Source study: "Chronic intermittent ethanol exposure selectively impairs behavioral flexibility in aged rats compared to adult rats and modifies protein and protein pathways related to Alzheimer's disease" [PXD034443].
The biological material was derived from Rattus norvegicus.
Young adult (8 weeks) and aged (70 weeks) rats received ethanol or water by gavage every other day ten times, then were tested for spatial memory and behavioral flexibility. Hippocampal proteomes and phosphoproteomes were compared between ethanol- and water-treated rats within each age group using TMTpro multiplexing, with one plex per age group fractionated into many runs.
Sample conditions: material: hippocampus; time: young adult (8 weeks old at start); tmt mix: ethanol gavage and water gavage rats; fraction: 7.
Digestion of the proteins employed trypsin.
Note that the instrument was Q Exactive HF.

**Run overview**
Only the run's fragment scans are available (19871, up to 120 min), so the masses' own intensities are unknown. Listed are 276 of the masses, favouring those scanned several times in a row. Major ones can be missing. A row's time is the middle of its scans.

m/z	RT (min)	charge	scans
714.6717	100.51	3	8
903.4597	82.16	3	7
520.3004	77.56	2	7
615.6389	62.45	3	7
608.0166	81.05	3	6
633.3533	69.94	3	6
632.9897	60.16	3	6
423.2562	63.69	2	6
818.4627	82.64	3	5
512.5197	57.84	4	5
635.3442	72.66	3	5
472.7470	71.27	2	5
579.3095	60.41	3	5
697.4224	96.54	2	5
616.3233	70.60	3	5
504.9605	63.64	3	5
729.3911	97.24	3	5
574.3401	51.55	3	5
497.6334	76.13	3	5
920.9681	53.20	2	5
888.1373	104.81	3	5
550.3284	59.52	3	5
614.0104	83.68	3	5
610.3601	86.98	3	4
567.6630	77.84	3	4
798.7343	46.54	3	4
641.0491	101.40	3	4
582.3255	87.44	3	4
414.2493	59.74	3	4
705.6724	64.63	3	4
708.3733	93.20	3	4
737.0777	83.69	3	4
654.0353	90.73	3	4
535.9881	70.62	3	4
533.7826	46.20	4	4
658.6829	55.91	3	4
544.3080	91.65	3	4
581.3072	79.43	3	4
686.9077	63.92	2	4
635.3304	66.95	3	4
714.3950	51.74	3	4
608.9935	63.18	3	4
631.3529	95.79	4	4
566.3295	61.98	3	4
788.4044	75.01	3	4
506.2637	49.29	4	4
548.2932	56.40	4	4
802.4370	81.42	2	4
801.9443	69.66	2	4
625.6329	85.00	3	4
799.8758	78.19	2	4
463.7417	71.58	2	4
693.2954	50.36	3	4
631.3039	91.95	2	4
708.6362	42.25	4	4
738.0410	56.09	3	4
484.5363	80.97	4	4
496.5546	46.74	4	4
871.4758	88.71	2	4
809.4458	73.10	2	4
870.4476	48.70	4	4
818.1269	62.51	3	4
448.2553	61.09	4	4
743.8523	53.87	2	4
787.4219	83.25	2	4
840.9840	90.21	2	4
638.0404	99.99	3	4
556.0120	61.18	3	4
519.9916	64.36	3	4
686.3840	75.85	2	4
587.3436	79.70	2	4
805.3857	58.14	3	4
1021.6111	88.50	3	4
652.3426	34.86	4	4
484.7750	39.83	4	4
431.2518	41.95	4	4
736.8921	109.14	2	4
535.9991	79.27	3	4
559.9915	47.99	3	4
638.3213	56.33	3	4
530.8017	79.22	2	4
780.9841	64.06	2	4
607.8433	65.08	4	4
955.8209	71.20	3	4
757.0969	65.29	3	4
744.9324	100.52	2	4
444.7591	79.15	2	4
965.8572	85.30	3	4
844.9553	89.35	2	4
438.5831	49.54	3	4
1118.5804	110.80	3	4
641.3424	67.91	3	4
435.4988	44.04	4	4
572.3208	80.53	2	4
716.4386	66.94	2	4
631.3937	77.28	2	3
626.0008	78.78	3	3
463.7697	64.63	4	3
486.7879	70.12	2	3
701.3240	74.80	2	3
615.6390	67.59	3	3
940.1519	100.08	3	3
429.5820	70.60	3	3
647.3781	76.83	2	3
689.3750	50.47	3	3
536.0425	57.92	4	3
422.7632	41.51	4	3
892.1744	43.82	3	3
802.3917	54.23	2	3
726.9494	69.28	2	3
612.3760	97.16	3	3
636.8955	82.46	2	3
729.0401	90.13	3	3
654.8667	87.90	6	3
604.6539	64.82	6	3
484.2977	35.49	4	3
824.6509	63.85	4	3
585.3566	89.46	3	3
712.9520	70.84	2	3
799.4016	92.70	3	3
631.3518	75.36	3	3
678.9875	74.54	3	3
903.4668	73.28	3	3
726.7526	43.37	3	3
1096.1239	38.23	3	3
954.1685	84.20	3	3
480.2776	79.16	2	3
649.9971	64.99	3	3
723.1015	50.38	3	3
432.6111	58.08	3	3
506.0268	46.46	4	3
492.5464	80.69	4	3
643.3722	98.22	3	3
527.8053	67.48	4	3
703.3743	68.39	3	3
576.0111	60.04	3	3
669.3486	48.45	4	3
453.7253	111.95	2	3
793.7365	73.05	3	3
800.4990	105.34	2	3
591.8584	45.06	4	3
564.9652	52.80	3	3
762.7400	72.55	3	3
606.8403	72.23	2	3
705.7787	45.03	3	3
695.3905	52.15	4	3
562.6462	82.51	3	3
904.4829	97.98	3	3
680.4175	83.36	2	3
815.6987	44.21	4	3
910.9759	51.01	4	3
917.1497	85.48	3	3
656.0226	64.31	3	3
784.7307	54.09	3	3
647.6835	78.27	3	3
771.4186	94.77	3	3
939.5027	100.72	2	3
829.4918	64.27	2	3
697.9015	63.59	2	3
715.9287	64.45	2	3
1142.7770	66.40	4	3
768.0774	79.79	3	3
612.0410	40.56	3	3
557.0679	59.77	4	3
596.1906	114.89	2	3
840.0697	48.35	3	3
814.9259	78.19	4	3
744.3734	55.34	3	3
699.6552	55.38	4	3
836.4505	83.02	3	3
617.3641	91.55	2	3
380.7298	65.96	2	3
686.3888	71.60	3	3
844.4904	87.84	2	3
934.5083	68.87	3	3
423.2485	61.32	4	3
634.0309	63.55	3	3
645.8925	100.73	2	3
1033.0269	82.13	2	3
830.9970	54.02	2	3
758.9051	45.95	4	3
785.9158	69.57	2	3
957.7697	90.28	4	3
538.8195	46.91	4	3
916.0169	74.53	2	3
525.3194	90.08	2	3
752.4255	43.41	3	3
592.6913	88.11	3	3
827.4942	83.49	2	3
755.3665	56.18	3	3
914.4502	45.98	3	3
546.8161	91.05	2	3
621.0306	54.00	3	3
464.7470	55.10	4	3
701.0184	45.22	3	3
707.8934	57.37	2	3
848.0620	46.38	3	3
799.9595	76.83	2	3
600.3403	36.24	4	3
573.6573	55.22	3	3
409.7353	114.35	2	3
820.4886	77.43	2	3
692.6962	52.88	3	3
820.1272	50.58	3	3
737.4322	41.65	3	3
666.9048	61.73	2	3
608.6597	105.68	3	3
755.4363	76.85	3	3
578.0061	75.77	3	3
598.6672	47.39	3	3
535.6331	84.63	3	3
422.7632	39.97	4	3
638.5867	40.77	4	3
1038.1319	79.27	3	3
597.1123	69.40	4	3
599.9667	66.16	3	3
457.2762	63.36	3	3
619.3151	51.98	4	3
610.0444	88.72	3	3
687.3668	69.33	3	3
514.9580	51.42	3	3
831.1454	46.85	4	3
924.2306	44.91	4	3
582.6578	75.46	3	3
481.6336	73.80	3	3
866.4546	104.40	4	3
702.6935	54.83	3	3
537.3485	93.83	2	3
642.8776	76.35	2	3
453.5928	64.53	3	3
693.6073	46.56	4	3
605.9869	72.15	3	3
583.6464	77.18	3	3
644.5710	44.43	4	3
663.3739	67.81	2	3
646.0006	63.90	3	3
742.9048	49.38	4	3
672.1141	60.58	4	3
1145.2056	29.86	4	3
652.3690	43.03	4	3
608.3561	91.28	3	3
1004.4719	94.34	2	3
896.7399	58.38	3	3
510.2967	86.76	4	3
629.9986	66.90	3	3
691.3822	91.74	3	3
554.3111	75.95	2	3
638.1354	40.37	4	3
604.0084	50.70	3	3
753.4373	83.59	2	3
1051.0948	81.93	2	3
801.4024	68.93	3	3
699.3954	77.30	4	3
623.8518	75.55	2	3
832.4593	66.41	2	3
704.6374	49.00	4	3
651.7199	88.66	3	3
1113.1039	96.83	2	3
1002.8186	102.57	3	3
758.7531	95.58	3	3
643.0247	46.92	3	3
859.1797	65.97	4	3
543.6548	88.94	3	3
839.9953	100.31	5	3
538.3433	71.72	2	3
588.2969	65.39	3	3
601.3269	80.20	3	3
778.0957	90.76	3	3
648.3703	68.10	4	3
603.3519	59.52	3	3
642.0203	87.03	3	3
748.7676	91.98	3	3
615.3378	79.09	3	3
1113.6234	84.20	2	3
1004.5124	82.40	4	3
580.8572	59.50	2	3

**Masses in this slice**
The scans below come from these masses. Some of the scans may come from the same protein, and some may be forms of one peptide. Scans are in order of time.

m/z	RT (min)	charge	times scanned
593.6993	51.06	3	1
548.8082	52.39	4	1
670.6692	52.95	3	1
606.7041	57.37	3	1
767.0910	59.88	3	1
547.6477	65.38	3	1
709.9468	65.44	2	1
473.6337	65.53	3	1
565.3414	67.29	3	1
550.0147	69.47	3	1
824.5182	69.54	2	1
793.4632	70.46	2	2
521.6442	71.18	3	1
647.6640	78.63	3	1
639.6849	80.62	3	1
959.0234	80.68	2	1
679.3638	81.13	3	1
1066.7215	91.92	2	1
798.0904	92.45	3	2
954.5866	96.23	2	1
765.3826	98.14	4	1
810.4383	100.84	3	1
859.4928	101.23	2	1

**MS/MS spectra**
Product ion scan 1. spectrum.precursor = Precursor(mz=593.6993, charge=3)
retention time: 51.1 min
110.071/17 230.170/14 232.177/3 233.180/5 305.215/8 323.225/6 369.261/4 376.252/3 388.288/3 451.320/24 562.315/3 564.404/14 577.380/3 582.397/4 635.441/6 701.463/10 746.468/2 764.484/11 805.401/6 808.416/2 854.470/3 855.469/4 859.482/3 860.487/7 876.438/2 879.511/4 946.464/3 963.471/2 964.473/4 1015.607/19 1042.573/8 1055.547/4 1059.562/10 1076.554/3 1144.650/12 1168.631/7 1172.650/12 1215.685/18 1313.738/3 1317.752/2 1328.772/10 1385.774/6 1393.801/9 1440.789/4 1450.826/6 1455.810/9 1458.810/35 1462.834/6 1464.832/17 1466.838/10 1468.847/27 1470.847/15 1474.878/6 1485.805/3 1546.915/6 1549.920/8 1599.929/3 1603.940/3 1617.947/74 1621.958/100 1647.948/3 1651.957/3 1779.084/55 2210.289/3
Peak assignments: 451.320 is y1 | 564.404 is y2 | 635.441 is y3 | 764.484 is y4 | 879.511 is y5 | 1042.573 is y6 | 369.261 is b1 2+ | 1015.607 is b3 | 1144.650 is b4 | 1215.685 is b5 | 1328.772 is b6 | 746.468 is y4-H2O | 1779.084 is parent | 305.215 is cleaved tag
Call: [TMTpro]-K[TMTpro]YDEAIK[TMTpro]
Reliability: 99%
Further peaks fit a co-eluting peptide: [TMTpro]-AGEQDASIHLK[TMTpro]/3 at m/z 593.01, with 562.315 is b3 | 701.463 is y3 | 805.401 is b5 | 876.438 is b6 | 963.471 is b7 | 1076.554 is b8

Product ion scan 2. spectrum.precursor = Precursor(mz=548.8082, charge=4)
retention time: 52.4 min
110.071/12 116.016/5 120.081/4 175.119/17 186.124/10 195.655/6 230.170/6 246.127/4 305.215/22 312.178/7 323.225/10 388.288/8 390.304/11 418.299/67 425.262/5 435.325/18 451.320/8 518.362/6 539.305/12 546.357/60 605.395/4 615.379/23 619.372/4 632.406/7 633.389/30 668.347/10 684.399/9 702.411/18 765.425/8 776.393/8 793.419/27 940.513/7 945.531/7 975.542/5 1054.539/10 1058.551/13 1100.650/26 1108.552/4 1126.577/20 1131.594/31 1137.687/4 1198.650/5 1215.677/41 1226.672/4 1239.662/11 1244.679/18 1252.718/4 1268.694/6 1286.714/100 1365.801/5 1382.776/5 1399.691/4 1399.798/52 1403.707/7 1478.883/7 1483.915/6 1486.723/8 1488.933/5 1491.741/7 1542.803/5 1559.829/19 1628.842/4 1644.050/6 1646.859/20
Peak assignments: 175.119 is y1 | 312.178 is y2 | 425.262 is y3 | 539.305 is y4 | 668.347 is y5 | 1100.650 is y6 | 1215.677 is y7 | 1286.714 is y8 | 1399.798 is y9 | 1559.829 is y10 | 1646.859 is y11 | 418.299 is b1 | 546.357 is b2 | 633.389 is b3 | 793.419 is b4 | 1198.650 is y7-NH3 | 1268.694 is y8-H2O | 1382.776 is y9-NH3 | 1542.803 is y10-NH3 | 1628.842 is y11-H2O | 615.379 is b3-H2O | 776.393 is b4-NH3 | 390.304 is a1 | 518.362 is a2 | 605.395 is a3 | 765.425 is a4 | 619.372 is int ADK[TMTpro] | 110.071 is immonium H | 305.215 is cleaved tag
Call: [TMTpro]-LQSC[Carbamidomethyl]LADK[TMTpro]ENLHR
Reliability: 99%

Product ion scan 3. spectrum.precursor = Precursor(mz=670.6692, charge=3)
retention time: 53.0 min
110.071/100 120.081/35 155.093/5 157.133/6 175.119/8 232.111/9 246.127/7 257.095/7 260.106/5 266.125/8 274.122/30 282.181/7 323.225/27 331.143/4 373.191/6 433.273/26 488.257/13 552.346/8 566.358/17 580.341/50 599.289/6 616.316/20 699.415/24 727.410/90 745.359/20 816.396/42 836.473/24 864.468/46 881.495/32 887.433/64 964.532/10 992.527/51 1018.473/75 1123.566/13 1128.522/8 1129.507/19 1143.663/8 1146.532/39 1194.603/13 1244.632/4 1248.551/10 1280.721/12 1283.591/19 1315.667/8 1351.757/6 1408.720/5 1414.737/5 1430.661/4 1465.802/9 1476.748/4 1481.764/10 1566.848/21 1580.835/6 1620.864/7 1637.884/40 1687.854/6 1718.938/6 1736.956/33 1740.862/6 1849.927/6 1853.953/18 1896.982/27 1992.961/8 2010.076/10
Peak assignments: 175.119 is y1 | 488.257 is y5 | 616.316 is y6 | 745.359 is y7 | 816.396 is y8 | 887.433 is y9 | 1018.473 is y10 | 1146.532 is y11 | 1283.591 is y12 | 1430.661 is y13 | 433.273 is b1 | 580.341 is b2 | 727.410 is b3 | 864.468 is b4 | 992.527 is b5 | 1123.566 is b6 | 1194.603 is b7 | 599.289 is y6-NH3 | 1128.522 is y11-H2O | 1129.507 is y11-NH3 | 552.346 is a2 | 699.415 is a3 | 836.473 is a4 | 964.532 is a5 | 232.111 is int QM-CO | 260.106 is int QM | 266.125 is int HQ | 274.122 is int MAA | 331.143 is int QMA | 110.071 is immonium H | 120.081 is immonium F
Call: [TMTpro]-QFFHQMAAEQGQAGR
Reliability: 99%

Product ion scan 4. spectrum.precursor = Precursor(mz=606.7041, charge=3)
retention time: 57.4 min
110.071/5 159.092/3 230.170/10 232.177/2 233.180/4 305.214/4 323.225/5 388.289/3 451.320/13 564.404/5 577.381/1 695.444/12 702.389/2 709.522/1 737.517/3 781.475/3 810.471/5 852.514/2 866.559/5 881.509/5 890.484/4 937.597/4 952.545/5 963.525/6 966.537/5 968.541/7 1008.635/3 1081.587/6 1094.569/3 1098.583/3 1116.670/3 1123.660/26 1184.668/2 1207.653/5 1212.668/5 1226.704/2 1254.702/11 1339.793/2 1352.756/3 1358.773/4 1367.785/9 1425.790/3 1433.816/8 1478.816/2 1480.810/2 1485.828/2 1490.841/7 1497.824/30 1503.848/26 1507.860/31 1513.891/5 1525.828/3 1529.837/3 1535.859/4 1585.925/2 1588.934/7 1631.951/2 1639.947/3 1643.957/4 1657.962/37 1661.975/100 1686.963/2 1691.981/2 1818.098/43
Peak assignments: 451.320 is y1 | 564.404 is y2 | 695.444 is y3 | 810.471 is y4 | 881.509 is y5 | 952.545 is y6 | 1081.587 is y7 | 737.517 is b1 | 866.559 is b2 | 937.597 is b3 | 1008.635 is b4 | 1123.660 is b5 | 1254.702 is b6 | 1367.785 is b7 | 709.522 is a1 | 1226.704 is a6 | 1339.793 is a7 | 1818.098 is parent | 305.214 is cleaved tag
Call: [TMTpro]-K[TMTpro]EAADMLK[TMTpro]
Reliability: 99%

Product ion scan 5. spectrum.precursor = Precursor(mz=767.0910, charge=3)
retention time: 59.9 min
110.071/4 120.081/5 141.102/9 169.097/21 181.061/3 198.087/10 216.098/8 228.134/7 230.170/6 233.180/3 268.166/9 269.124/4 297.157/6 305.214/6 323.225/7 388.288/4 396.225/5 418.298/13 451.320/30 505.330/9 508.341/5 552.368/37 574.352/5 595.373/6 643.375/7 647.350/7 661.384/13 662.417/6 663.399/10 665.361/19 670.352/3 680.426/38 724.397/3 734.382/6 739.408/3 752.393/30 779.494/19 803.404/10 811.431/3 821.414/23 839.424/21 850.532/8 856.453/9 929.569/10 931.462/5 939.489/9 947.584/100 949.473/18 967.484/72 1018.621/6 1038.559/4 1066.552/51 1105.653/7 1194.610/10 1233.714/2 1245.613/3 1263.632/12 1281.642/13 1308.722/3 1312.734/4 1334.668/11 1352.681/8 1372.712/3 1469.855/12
Peak assignments: 451.320 is y1 | 552.368 is y2 | 680.426 is y3 | 779.494 is y4 | 850.532 is y5 | 947.584 is y6 | 1018.621 is y7 | 1105.653 is y8 | 1233.714 is y9 | 418.298 is b1 | 505.330 is b2 | 665.361 is b3 | 752.393 is b4 | 839.424 is b5 | 967.484 is b6 | 1066.552 is b7 | 1194.610 is b8 | 1281.642 is b9 | 1352.681 is b10 | 662.417 is y3-H2O | 663.399 is y3-NH3 | 929.569 is y6-H2O | 647.350 is b3-H2O | 734.382 is b4-H2O | 821.414 is b5-H2O | 949.473 is b6-H2O | 1263.632 is b9-H2O | 1334.668 is b10-H2O | 724.397 is a4 | 811.431 is a5 | 939.489 is a6 | 1038.559 is a7 | 141.102 is int AP-CO | 169.097 is int AP | 198.087 is int SQ-H2O | 216.098 is int SQ | 228.134 is int QV | 268.166 is int PAV | 396.225 is int PAVQ | 305.214 is cleaved tag
Call: [TMTpro]-LSC[Carbamidomethyl]SSQVQSAPAVQTK[TMTpro]
Reliability: 99%

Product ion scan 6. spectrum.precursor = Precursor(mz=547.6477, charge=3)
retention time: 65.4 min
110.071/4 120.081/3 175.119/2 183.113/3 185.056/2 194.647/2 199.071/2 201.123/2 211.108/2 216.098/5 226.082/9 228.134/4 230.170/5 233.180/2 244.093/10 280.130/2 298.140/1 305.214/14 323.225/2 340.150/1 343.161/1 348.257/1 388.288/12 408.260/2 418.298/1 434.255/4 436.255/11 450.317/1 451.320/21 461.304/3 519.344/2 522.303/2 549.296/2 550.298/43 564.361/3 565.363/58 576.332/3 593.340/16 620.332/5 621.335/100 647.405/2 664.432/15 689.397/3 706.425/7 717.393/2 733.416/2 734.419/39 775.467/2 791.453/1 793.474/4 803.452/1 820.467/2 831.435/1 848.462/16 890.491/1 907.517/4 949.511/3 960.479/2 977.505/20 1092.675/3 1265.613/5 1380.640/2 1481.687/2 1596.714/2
Peak assignments: 451.320 is y1 | 565.363 is y2 | 664.432 is y3 | 793.474 is y4 | 907.517 is y5 | 436.255 is b1 | 550.298 is b2 | 621.335 is b3 | 734.419 is b4 | 848.462 is b5 | 977.505 is b6 | 647.405 is y3-NH3 | 775.467 is y4-H2O | 890.491 is y5-NH3 | 717.393 is b4-NH3 | 831.435 is b5-NH3 | 960.479 is b6-NH3 | 408.260 is a1 | 522.303 is a2 | 593.340 is a3 | 706.425 is a4 | 820.467 is a5 | 949.511 is a6 | 216.098 is int NE-CO | 226.082 is int NE-H2O | 228.134 is int LN | 244.093 is int NE | 343.161 is int NEV | 305.214 is cleaved tag
Call: [TMTpro]-MNALNEVNK[TMTpro]
Reliability: 99%

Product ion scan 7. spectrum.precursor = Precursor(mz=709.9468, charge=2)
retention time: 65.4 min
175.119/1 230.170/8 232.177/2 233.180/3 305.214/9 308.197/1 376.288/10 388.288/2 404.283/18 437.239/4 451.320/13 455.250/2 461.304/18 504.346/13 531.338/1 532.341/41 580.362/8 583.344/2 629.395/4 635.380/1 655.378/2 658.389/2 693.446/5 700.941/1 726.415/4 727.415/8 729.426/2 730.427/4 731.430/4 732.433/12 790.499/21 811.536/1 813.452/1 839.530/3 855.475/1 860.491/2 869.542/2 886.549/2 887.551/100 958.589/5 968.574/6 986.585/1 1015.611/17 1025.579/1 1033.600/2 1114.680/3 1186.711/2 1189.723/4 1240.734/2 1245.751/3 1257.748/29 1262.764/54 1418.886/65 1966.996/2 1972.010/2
Peak assignments: 451.320 is y1 | 580.362 is y2 | 693.446 is y3 | 790.499 is y4 | 887.551 is y5 | 958.589 is y6 | 1015.611 is y7 | 404.283 is b1 | 461.304 is b2 | 532.341 is b3 | 629.395 is b4 | 839.530 is b6 | 968.574 is b7 | 869.542 is y5-H2O | 376.288 is a1 | 504.346 is a3 | 811.536 is a6 | 700.941 is parent-H2O 2+ | 1418.886 is parent | 308.197 is int PPL | 437.239 is int PPLE | 305.214 is cleaved tag
Call: [TMTpro]-VGAPPLEK[TMTpro]
Reliability: 99%

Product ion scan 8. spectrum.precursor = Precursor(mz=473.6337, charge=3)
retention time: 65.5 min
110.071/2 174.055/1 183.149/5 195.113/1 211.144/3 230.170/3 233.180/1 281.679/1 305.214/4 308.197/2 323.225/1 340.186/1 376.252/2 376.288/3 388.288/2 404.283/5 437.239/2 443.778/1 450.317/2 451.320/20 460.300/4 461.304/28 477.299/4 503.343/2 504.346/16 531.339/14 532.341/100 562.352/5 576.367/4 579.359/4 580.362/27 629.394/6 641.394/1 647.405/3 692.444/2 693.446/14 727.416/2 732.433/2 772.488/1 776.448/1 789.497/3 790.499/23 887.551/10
The same neutral mass as scan 7, in a different charge state and at about the same time. Shared peaks include scan 7's b2, b3, b4, y1, y2, y3, y4 and y5.
Peak assignments: 451.320 is y1 | 580.362 is y2 | 693.446 is y3 | 790.499 is y4 | 887.551 is y5 | 404.283 is b1 | 461.304 is b2 | 532.341 is b3 | 629.394 is b4 | 562.352 is y2-H2O | 281.679 is y2-H2O 2+ | 772.488 is y4-H2O | 376.288 is a1 | 504.346 is a3 | 183.149 is int PL-CO | 195.113 is int PP | 211.144 is int PL | 308.197 is int PPL | 340.186 is int PLE | 437.239 is int PPLE | 305.214 is cleaved tag
Call: [TMTpro]-VGAPPLEK[TMTpro]
Reliability: 99%

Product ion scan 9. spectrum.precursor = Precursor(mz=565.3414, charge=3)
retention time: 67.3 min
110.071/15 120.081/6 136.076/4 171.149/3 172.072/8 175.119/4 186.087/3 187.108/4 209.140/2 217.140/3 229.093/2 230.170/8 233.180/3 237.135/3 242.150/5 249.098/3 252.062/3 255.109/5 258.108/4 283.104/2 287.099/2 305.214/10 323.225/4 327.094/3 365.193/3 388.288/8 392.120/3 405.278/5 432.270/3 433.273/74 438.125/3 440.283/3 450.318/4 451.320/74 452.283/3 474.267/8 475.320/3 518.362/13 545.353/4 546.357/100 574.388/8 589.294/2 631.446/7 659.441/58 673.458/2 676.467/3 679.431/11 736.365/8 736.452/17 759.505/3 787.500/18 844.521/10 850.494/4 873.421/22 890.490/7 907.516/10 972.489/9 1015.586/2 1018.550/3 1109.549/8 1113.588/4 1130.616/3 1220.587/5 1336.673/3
Peak assignments: 451.320 is y1 | 679.431 is y3 | 736.452 is y4 | 850.494 is y5 | 907.516 is y6 | 433.273 is b1 | 546.357 is b2 | 659.441 is b3 | 787.500 is b4 | 844.521 is b5 | 1015.586 is b7 | 1130.616 is b8 | 890.490 is y6-NH3 | 1018.550 is y7-NH3 | 1113.588 is b8-NH3 | 405.278 is a1 | 518.362 is a2 | 631.446 is a3 | 759.505 is a4 | 172.072 is int GN | 186.087 is int QG | 229.093 is int GNG | 242.150 is int LQ | 287.099 is int NGD | 305.214 is cleaved tag
Call: [TMTpro]-QILQGNGDLK[TMTpro]
Reliability: 99%

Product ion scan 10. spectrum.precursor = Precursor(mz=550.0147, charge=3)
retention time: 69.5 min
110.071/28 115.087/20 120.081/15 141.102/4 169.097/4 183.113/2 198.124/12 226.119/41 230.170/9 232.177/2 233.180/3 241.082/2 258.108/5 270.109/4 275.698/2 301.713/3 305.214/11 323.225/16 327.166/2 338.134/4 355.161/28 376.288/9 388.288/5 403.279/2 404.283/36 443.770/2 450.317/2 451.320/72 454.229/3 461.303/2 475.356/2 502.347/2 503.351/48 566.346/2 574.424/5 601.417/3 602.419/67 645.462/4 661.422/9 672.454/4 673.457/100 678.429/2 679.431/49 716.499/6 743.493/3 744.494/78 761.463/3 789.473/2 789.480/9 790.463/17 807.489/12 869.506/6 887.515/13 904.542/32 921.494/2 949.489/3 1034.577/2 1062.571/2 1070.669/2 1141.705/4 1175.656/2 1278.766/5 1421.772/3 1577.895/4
Peak assignments: 451.320 is y1 | 275.698 is y2 2+ | 679.431 is y3 | 807.489 is y4 | 904.542 is y5 | 404.283 is b1 | 503.351 is b2 | 602.419 is b3 | 673.457 is b4 | 744.494 is b5 | 661.422 is y3-H2O | 789.480 is y4-H2O | 790.463 is y4-NH3 | 887.515 is y5-NH3 | 443.770 is y5-H2O 2+ | 376.288 is a1 | 475.356 is a2 | 574.424 is a3 | 645.462 is a4 | 716.499 is a5 | 141.102 is int AP-CO | 169.097 is int AP | 198.124 is int PQ-CO | 226.119 is int PQ | 258.108 is int QE | 355.161 is int PQE | 454.229 is int PQEV | 305.214 is cleaved tag
Call: [TMTpro]-VVVAAPQEVK[TMTpro]
Reliability: 99%

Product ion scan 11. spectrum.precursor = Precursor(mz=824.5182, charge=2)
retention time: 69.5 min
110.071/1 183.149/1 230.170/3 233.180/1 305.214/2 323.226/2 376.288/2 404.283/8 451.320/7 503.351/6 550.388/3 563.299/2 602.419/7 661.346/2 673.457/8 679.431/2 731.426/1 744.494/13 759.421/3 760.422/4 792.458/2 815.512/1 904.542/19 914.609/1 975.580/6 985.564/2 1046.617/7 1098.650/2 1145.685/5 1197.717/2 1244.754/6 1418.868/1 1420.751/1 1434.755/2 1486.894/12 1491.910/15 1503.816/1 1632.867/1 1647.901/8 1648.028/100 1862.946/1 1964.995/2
Same neutral mass as scan 10, in a different charge state and at about the same time. The peaks in common include scan 10's b1, b2, b3, b4, b5, y1, y3 and y5.
Peak assignments: 451.320 is y1 | 550.388 is y2 | 679.431 is y3 | 904.542 is y5 | 975.580 is y6 | 1046.617 is y7 | 1145.685 is y8 | 1244.754 is y9 | 404.283 is b1 | 503.351 is b2 | 602.419 is b3 | 673.457 is b4 | 744.494 is b5 | 1098.650 is b8 | 1197.717 is b9 | 376.288 is a1 | 815.512 is parent-H2O 2+ | 1648.028 is parent | 305.214 is cleaved tag
Call: [TMTpro]-VVVAAPQEVK[TMTpro]
Reliability: 99%

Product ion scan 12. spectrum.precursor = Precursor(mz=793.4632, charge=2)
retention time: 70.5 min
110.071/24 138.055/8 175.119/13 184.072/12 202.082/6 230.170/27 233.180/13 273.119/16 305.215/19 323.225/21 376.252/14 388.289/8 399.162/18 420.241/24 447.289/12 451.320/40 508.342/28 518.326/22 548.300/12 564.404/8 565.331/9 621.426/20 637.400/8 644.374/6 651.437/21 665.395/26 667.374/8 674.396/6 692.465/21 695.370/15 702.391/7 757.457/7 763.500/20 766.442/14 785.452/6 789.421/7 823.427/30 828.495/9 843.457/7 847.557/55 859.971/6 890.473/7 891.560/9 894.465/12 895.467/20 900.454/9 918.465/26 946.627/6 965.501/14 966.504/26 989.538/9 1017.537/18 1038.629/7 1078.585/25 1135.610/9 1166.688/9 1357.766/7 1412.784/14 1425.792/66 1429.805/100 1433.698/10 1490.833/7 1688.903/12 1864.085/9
Peak assignments: 451.320 is y1 | 508.342 is y2 | 621.426 is y3 | 692.465 is y4 | 763.500 is y5 | 891.560 is y6 | 1038.629 is y7 | 1166.688 is y8 | 420.241 is b1 | 548.300 is b2 | 695.370 is b3 | 823.427 is b4 | 894.465 is b5 | 965.501 is b6 | 1078.585 is b7 | 1135.610 is b8 | 667.374 is a3 | 305.215 is cleaved tag
Call: [TMTpro]-DQFQAALGK[TMTpro]
Reliability: 99%

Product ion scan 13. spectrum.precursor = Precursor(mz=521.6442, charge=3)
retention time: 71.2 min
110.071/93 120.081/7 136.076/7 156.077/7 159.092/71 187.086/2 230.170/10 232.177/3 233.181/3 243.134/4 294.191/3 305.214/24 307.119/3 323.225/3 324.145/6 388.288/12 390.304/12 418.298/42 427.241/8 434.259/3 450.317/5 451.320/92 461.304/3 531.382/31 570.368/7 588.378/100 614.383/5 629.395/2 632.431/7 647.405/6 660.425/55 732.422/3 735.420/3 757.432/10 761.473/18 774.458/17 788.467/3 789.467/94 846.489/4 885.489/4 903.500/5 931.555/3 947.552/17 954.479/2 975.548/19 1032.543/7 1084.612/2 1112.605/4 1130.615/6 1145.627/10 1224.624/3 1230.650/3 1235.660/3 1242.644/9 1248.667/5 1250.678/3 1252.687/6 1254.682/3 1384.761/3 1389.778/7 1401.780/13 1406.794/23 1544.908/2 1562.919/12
Peak assignments: 451.320 is y1 | 588.378 is y2 | 774.458 is y3 | 903.500 is y4 | 1032.543 is y5 | 1145.627 is y6 | 418.298 is b1 | 531.382 is b2 | 660.425 is b3 | 789.467 is b4 | 975.548 is b5 | 1112.605 is b6 | 570.368 is y2-H2O | 757.432 is y3-NH3 | 885.489 is y4-H2O | 390.304 is a1 | 632.431 is a3 | 761.473 is a4 | 947.552 is a5 | 1084.612 is a6 | 1562.919 is parent | 243.134 is int LE | 324.145 is int WH | 110.071 is immonium H | 159.092 is immonium W | 305.214 is cleaved tag
Call: [TMTpro]-ILEEWHK[TMTpro]
Reliability: 99%

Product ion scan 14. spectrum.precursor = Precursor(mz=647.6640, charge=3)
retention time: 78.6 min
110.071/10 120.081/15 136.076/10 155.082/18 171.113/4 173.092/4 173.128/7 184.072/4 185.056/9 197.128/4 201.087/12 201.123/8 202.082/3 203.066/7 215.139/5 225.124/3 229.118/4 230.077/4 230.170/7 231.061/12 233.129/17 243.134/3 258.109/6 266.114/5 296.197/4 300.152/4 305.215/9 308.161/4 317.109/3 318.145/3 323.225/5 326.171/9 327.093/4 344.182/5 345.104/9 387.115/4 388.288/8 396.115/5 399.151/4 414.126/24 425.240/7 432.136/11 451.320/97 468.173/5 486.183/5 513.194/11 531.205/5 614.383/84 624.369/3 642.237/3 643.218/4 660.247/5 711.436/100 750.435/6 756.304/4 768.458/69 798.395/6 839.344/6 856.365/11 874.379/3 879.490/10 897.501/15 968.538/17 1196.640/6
Peak assignments: 451.320 is y1 | 614.383 is y2 | 711.436 is y3 | 768.458 is y4 | 897.501 is y5 | 968.538 is y6 | 231.061 is b2 | 345.104 is b3 | 432.136 is b4 | 531.205 is b5 | 660.247 is b6 | 874.379 is b8 | 879.490 is y5-H2O | 327.093 is b3-H2O | 414.126 is b4-H2O | 513.194 is b5-H2O | 642.237 is b6-H2O | 643.218 is b6-NH3 | 756.304 is b7-NH3 | 856.365 is b8-H2O | 203.066 is a2 | 317.109 is a3 | 155.082 is int GP | 171.113 is int VA | 173.092 is int AE-CO | 173.128 is int TV-CO | 184.072 is int NS-H2O | 197.128 is int LT-H2O | 201.087 is int AE | 201.123 is int TV | 202.082 is int NS | 215.139 is int LT | 225.124 is int EL-H2O | 229.118 is int VE | 230.077 is int DN | 243.134 is int EL | 258.109 is int AEG | 318.145 is int GPY | 326.171 is int ELT-H2O | 344.182 is int ELT | 136.076 is immonium Y | 305.215 is cleaved tag
Call: DDNSVELTVAEGPYK[TMTpro]
Reliability: 99%

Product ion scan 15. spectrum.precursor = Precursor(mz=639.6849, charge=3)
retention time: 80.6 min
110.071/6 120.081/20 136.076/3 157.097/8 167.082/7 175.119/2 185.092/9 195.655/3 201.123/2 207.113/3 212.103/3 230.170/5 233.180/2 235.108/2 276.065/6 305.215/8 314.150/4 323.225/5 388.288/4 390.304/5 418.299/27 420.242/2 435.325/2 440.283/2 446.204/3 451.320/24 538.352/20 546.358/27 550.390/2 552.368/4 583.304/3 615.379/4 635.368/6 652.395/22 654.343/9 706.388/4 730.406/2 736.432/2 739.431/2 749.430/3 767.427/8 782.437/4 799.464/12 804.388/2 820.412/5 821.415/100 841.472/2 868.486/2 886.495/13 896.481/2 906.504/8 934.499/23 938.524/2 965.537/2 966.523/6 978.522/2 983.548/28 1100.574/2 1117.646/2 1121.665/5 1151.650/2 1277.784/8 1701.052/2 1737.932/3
Peak assignments: 451.320 is y1 | 538.352 is y2 | 652.395 is y3 | 799.464 is y4 | 886.495 is y5 | 983.548 is y6 | 418.299 is b1 | 546.358 is b2 | 706.388 is b3 | 821.415 is b4 | 934.499 is b5 | 635.368 is y3-NH3 | 782.437 is y4-NH3 | 868.486 is y5-H2O | 965.537 is y6-H2O | 966.523 is y6-NH3 | 804.388 is b4-NH3 | 1100.574 is b7-H2O | 390.304 is a1 | 906.504 is a5 | 157.097 is int PS-CO | 167.082 is int PS-H2O | 185.092 is int PS | 207.113 is int SF-CO | 235.108 is int SF | 276.065 is int C[Carbamidomethyl]D | 446.204 is int PSFN | 120.081 is immonium F | 305.215 is cleaved tag
Call: [TMTpro]-IQC[Carbamidomethyl]DIPSFNSK[TMTpro]
Reliability: 99%

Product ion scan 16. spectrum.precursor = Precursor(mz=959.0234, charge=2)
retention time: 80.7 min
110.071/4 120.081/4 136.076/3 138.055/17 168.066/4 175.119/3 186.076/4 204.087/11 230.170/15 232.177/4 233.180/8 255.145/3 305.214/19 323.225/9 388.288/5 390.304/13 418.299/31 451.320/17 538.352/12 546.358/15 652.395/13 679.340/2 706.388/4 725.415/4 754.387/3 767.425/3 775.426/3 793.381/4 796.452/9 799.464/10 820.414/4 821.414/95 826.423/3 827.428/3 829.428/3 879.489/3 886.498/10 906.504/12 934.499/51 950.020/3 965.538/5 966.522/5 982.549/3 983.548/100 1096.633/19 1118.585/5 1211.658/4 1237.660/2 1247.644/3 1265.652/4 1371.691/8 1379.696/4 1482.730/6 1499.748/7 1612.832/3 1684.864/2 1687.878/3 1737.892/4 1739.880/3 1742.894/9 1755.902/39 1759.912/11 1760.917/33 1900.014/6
The same neutral mass as scan 15, at another charge and at about the same time. Recurring here: scan 15's b4, b5, y1, y2, y3, y4, y5 and y6.
Peak assignments: 451.320 is y1 | 538.352 is y2 | 652.395 is y3 | 799.464 is y4 | 886.498 is y5 | 983.548 is y6 | 1096.633 is y7 | 1211.658 is y8 | 1371.691 is y9 | 1499.748 is y10 | 418.299 is b1 | 546.358 is b2 | 706.388 is b3 | 821.414 is b4 | 934.499 is b5 | 1118.585 is b7 | 1265.652 is b8 | 1379.696 is b9 | 965.538 is y6-H2O | 966.522 is y6-NH3 | 1482.730 is y10-NH3 | 1247.644 is b8-H2O | 390.304 is a1 | 906.504 is a5 | 1237.660 is a8 | 950.020 is parent-H2O 2+ | 120.081 is immonium F | 305.214 is cleaved tag
Call: [TMTpro]-IQC[Carbamidomethyl]DIPSFNSK[TMTpro]
Reliability: 99%

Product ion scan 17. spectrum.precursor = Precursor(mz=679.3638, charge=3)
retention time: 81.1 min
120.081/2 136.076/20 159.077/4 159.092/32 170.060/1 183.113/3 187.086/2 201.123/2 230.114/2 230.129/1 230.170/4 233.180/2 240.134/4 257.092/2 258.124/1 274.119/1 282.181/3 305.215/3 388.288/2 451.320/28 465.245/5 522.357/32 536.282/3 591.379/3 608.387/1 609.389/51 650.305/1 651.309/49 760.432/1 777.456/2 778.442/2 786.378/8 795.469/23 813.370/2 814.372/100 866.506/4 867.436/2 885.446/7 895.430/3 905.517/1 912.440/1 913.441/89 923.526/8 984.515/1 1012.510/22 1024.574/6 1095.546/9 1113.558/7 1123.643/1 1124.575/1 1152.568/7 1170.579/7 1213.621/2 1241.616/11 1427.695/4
Peak assignments: 451.320 is y1 | 522.357 is y2 | 609.389 is y3 | 795.469 is y4 | 866.506 is y5 | 923.526 is y6 | 1024.574 is y7 | 1123.643 is y8 | 465.245 is b1 | 536.282 is b2 | 651.309 is b3 | 814.372 is b4 | 913.441 is b5 | 1012.510 is b6 | 1113.558 is b7 | 1170.579 is b8 | 1241.616 is b9 | 1427.695 is b10 | 591.379 is y3-H2O | 777.456 is y4-H2O | 778.442 is y4-NH3 | 905.517 is y6-H2O | 895.430 is b5-H2O | 1095.546 is b7-H2O | 1152.568 is b8-H2O | 786.378 is a4 | 885.446 is a5 | 984.515 is a6 | 1213.621 is a9 | 159.077 is int TG | 183.113 is int VT-H2O | 201.123 is int VT | 230.114 is int TGA | 230.129 is int AW-CO | 258.124 is int AW | 274.119 is int WS | 136.076 is immonium Y | 159.092 is immonium W | 305.215 is cleaved tag
Call: [TMTpro]-C[Carbamidomethyl]ADYVVTGAWSAK[TMTpro]
Reliability: 99%

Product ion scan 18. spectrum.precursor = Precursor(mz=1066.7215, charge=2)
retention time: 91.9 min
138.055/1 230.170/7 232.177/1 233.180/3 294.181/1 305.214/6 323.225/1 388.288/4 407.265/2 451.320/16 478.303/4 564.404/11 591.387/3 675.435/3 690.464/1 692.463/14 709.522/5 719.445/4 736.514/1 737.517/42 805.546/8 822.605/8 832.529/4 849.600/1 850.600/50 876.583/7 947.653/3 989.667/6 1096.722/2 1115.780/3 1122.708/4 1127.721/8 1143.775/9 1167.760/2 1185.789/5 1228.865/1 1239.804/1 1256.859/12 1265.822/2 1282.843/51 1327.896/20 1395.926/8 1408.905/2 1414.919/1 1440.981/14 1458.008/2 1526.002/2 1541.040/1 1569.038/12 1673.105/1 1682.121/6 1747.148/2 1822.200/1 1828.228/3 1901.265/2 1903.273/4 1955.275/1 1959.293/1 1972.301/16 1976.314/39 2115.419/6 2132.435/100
Peak assignments: 451.320 is y1 | 564.404 is y2 | 692.463 is y3 | 805.546 is y4 | 876.583 is y5 | 989.667 is y6 | 1185.789 is y8 | 1282.843 is y9 | 1395.926 is y10 | 737.517 is b1 | 850.600 is b2 | 947.653 is b3 | 1143.775 is b5 | 1256.859 is b6 | 1327.896 is b7 | 1440.981 is b8 | 1569.038 is b9 | 1682.121 is b10 | 675.435 is y3-NH3 | 1265.822 is y9-NH3 | 709.522 is a1 | 822.605 is a2 | 1115.780 is a5 | 1228.865 is a6 | 1541.040 is a9 | 2132.435 is parent | 294.181 is int PPV | 407.265 is int LPPV | 478.303 is int PPVLA | 591.387 is int PPVLAI | 305.214 is cleaved tag
Call: [TMTpro]-K[TMTpro]LPPVLAIQLK[TMTpro]
Reliability: 99%

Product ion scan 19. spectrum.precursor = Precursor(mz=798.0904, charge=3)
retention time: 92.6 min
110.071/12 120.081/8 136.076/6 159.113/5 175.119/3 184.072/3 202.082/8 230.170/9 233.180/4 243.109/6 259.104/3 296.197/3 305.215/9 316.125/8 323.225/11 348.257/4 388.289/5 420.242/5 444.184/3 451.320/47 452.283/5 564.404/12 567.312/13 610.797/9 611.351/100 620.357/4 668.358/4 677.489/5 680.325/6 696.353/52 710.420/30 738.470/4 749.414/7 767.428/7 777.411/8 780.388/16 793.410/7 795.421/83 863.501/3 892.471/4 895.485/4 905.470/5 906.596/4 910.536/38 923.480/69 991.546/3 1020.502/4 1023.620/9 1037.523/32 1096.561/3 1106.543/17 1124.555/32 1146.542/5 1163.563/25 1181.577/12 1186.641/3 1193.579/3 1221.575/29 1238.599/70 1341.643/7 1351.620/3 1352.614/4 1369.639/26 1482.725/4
Peak assignments: 451.320 is y1 | 611.351 is y2 | 710.420 is y3 | 910.536 is y5 | 1023.620 is y6 | 452.283 is b1 | 567.312 is b2 | 696.353 is b3 | 795.421 is b4 | 923.480 is b5 | 1037.523 is b6 | 1124.555 is b7 | 1181.577 is b8 | 1238.599 is b9 | 1369.639 is b10 | 1482.725 is b11 | 777.411 is b4-H2O | 905.470 is b5-H2O | 1020.502 is b6-NH3 | 1106.543 is b7-H2O | 1163.563 is b8-H2O | 1221.575 is b9-NH3 | 1351.620 is b10-H2O | 1352.614 is b10-NH3 | 668.358 is a3 | 767.428 is a4 | 895.485 is a5 | 1096.561 is a7 | 1341.643 is a10 | 184.072 is int NS-H2O | 202.082 is int NS | 243.109 is int QN | 259.104 is int NSG | 316.125 is int NSGG | 120.081 is immonium F | 305.215 is cleaved tag
Call: [TMTpro]-FDEVQNSGGMILSVC[Carbamidomethyl]K[TMTpro]
Reliability: 99%

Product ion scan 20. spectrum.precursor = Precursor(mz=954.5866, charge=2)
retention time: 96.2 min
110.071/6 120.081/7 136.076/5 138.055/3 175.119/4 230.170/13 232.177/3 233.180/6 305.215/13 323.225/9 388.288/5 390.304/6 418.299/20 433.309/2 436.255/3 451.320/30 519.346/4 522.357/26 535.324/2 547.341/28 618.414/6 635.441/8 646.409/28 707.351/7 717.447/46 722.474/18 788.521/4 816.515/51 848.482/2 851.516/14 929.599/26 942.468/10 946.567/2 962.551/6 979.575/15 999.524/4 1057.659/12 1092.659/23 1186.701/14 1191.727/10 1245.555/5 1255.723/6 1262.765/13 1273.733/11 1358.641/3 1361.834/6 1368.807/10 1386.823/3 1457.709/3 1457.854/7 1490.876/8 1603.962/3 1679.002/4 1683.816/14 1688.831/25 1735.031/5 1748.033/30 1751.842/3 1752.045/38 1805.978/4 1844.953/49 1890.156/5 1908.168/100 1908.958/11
Peak assignments: 451.320 is y1 | 522.357 is y2 | 635.441 is y3 | 722.474 is y4 | 851.516 is y5 | 979.575 is y6 | 1092.659 is y7 | 1191.727 is y8 | 1262.765 is y9 | 1361.834 is y10 | 1490.876 is y11 | 418.299 is b1 | 547.341 is b2 | 646.409 is b3 | 717.447 is b4 | 816.515 is b5 | 929.599 is b6 | 1057.659 is b7 | 1186.701 is b8 | 1273.733 is b9 | 1386.823 is b10 | 1457.854 is b11 | 433.309 is y1-H2O | 962.551 is y6-NH3 | 1255.723 is b9-H2O | 1368.807 is b10-H2O | 390.304 is a1 | 519.346 is a2 | 618.414 is a3 | 788.521 is a5 | 1908.168 is parent | 305.215 is cleaved tag
Call: [TMTpro]-LEVAVLQESIAK[TMTpro]
Reliability: 99%

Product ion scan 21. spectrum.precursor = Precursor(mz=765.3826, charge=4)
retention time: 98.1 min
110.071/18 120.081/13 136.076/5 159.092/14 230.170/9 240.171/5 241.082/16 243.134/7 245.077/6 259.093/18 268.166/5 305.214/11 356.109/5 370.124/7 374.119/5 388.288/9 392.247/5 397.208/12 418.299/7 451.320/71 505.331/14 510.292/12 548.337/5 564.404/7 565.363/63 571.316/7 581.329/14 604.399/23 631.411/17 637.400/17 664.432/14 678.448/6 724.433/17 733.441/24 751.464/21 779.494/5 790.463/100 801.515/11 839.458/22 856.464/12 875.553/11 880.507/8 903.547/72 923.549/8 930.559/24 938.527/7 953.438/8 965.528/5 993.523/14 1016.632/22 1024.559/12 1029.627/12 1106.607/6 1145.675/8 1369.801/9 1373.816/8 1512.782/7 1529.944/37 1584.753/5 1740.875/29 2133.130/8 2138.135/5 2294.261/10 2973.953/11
Peak assignments: 451.320 is y1 | 565.363 is y2 | 664.432 is y3 | 751.464 is y4 | 880.507 is y5 | 1024.559 is y7 | 392.247 is b1 | 505.331 is b2 | 604.399 is b3 | 733.441 is b4 | 790.463 is b5 | 903.547 is b6 | 1016.632 is b7 | 1145.675 is b8 | 548.337 is y2-NH3 | 875.553 is a6 | 241.082 is int EE-H2O | 243.134 is int IE | 245.077 is int ED | 259.093 is int EE | 356.109 is int EED-H2O | 374.119 is int EED | 305.214 is cleaved tag
Call: [TMTpro]-SIVEGIIEEEEEDEEGSESVNK[TMTpro]
Reliability: 99%

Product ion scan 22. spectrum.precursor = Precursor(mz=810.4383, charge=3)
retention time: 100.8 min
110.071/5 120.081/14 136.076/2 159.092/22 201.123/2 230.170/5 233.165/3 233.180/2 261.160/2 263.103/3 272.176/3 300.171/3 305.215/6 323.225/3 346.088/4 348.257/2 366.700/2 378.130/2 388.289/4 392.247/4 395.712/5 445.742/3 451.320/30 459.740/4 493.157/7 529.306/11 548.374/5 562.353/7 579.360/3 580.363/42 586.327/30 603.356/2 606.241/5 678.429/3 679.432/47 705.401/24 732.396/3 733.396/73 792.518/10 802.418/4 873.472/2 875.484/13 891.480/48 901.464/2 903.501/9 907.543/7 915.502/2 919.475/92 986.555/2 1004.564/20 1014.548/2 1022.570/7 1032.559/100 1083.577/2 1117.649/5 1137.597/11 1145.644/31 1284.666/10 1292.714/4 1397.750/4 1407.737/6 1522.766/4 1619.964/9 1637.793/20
Peak assignments: 451.320 is y1 | 580.363 is y2 | 679.432 is y3 | 792.518 is y4 | 907.543 is y5 | 1022.570 is y6 | 1137.597 is y7 | 1284.666 is y8 | 1397.750 is y9 | 392.247 is b1 | 529.306 is b2 | 586.327 is b3 | 733.396 is b4 | 919.475 is b5 | 1032.559 is b6 | 1145.644 is b7 | 1292.714 is b8 | 1407.737 is b9 | 1522.766 is b10 | 1637.793 is b11 | 562.353 is y2-H2O | 1004.564 is y6-H2O | 901.464 is b5-H2O | 1014.548 is b6-H2O | 705.401 is a4 | 891.480 is a5 | 1117.649 is a7 | 233.165 is int LF-CO | 261.160 is int LF | 263.103 is int FD | 272.176 is int WL-CO | 300.171 is int WL | 346.088 is int DDD | 378.130 is int FDD | 493.157 is int FDDD | 110.071 is immonium H | 120.081 is immonium F | 159.092 is immonium W | 305.215 is cleaved tag
Call: [TMTpro]-SHGFWLLFDDDIVEK[TMTpro]
Reliability: 99%

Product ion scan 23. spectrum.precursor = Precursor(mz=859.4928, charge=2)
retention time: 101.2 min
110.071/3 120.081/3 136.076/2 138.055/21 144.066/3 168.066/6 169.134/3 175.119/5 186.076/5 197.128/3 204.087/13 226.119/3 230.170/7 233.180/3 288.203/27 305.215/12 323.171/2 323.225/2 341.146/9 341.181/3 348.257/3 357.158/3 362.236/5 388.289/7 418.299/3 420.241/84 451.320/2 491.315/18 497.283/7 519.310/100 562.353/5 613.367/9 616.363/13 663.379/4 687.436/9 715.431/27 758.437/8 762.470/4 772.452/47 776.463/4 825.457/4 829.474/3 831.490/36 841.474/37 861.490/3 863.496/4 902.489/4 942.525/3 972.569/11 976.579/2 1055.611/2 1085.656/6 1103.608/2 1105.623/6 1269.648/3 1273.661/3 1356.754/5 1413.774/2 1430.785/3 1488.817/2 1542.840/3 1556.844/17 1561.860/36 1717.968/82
Peak assignments: 175.119 is y1 | 288.203 is y2 | 613.367 is y5 | 942.525 is y8 | 1055.611 is y9 | 1356.754 is y12 | 362.236 is b1 | 663.379 is b4 | 776.463 is b5 | 863.496 is b6 | 976.579 is b7 | 1105.623 is b8 | 1430.785 is b11 | 120.081 is immonium F | 305.215 is cleaved tag
Call: [TMTpro]-GPGFLSIEPLDLR
Reliability: 99%

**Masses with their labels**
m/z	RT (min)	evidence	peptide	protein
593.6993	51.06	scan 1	[TMTpro]-K[TMTpro]YDEAIK[TMTpro]	Naa15
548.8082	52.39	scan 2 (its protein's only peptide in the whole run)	[TMTpro]-LQSC[Carbamidomethyl]LADK[TMTpro]ENLHR	Tax1bp1 (rests on one peptide)
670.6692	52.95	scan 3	[TMTpro]-QFFHQMAAEQGQAGR	Prodh
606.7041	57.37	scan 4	[TMTpro]-K[TMTpro]EAADMLK[TMTpro]	Dnm1l
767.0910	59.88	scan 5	[TMTpro]-LSC[Carbamidomethyl]SSQVQSAPAVQTK[TMTpro]	Hadhb
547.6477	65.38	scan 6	[TMTpro]-MNALNEVNK[TMTpro]	Usp9x
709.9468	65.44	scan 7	[TMTpro]-VGAPPLEK[TMTpro]	Hadhb
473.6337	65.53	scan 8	[TMTpro]-VGAPPLEK[TMTpro]	Hadhb
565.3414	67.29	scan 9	[TMTpro]-QILQGNGDLK[TMTpro]	Usp9x
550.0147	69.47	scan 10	[TMTpro]-VVVAAPQEVK[TMTpro]	Itgam
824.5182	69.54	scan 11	[TMTpro]-VVVAAPQEVK[TMTpro]	Itgam
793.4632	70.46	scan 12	[TMTpro]-DQFQAALGK[TMTpro]	C4
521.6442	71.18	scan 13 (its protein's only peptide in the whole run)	[TMTpro]-ILEEWHK[TMTpro]	WW domain-containing oxidoreductase (A0ABK0L3D1) (rests on one peptide)
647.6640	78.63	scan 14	DDNSVELTVAEGPYK[TMTpro]	Ganab
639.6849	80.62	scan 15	[TMTpro]-IQC[Carbamidomethyl]DIPSFNSK[TMTpro]	Itgam
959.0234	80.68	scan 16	[TMTpro]-IQC[Carbamidomethyl]DIPSFNSK[TMTpro]	Itgam
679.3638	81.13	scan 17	[TMTpro]-C[Carbamidomethyl]ADYVVTGAWSAK[TMTpro]	Psat1
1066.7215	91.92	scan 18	[TMTpro]-K[TMTpro]LPPVLAIQLK[TMTpro]	Usp9x
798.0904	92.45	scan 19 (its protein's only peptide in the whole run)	[TMTpro]-FDEVQNSGGMILSVC[Carbamidomethyl]K[TMTpro]	Clasp2 (rests on one peptide)
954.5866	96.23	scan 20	[TMTpro]-LEVAVLQESIAK[TMTpro]	Prodh
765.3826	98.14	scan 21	[TMTpro]-SIVEGIIEEEEEDEEGSESVNK[TMTpro]	Ppme1
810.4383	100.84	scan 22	[TMTpro]-SHGFWLLFDDDIVEK[TMTpro]	Usp46
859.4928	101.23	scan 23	[TMTpro]-GPGFLSIEPLDLR	C4

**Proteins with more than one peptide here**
- Scans 3 and 20: 2 peptides of Proline dehydrogenase (Prodh, F1MAR6). These scans cover residues 282-296 and 303-314 of its 626 residues.
- Scans 5, 7 and 8: 2 peptides of Trifunctional enzyme subunit beta, mitochondrial (Hadhb, Q60587). These scans cover residues 27-42 and 410-417 of its 475 residues.
- Scans 6, 9 and 18: 3 peptides of ubiquitinyl hydrolase 1 (Usp9x, A0A0G2K2C7). These scans cover residues 352-360, 1793-1803 and 2408-2417 of its 2559 residues.
- Scans 10, 11, 15 and 16: 2 peptides of Integrin subunit alpha D (Itgam, A0A0G2K4L8). These scans cover residues 46-55 and 1030-1040 of its 1152 residues.
- Scans 12 and 23: 2 peptides of Complement C4 (C4, P08649). These scans cover residues 315-323 and 466-478 of its 1737 residues.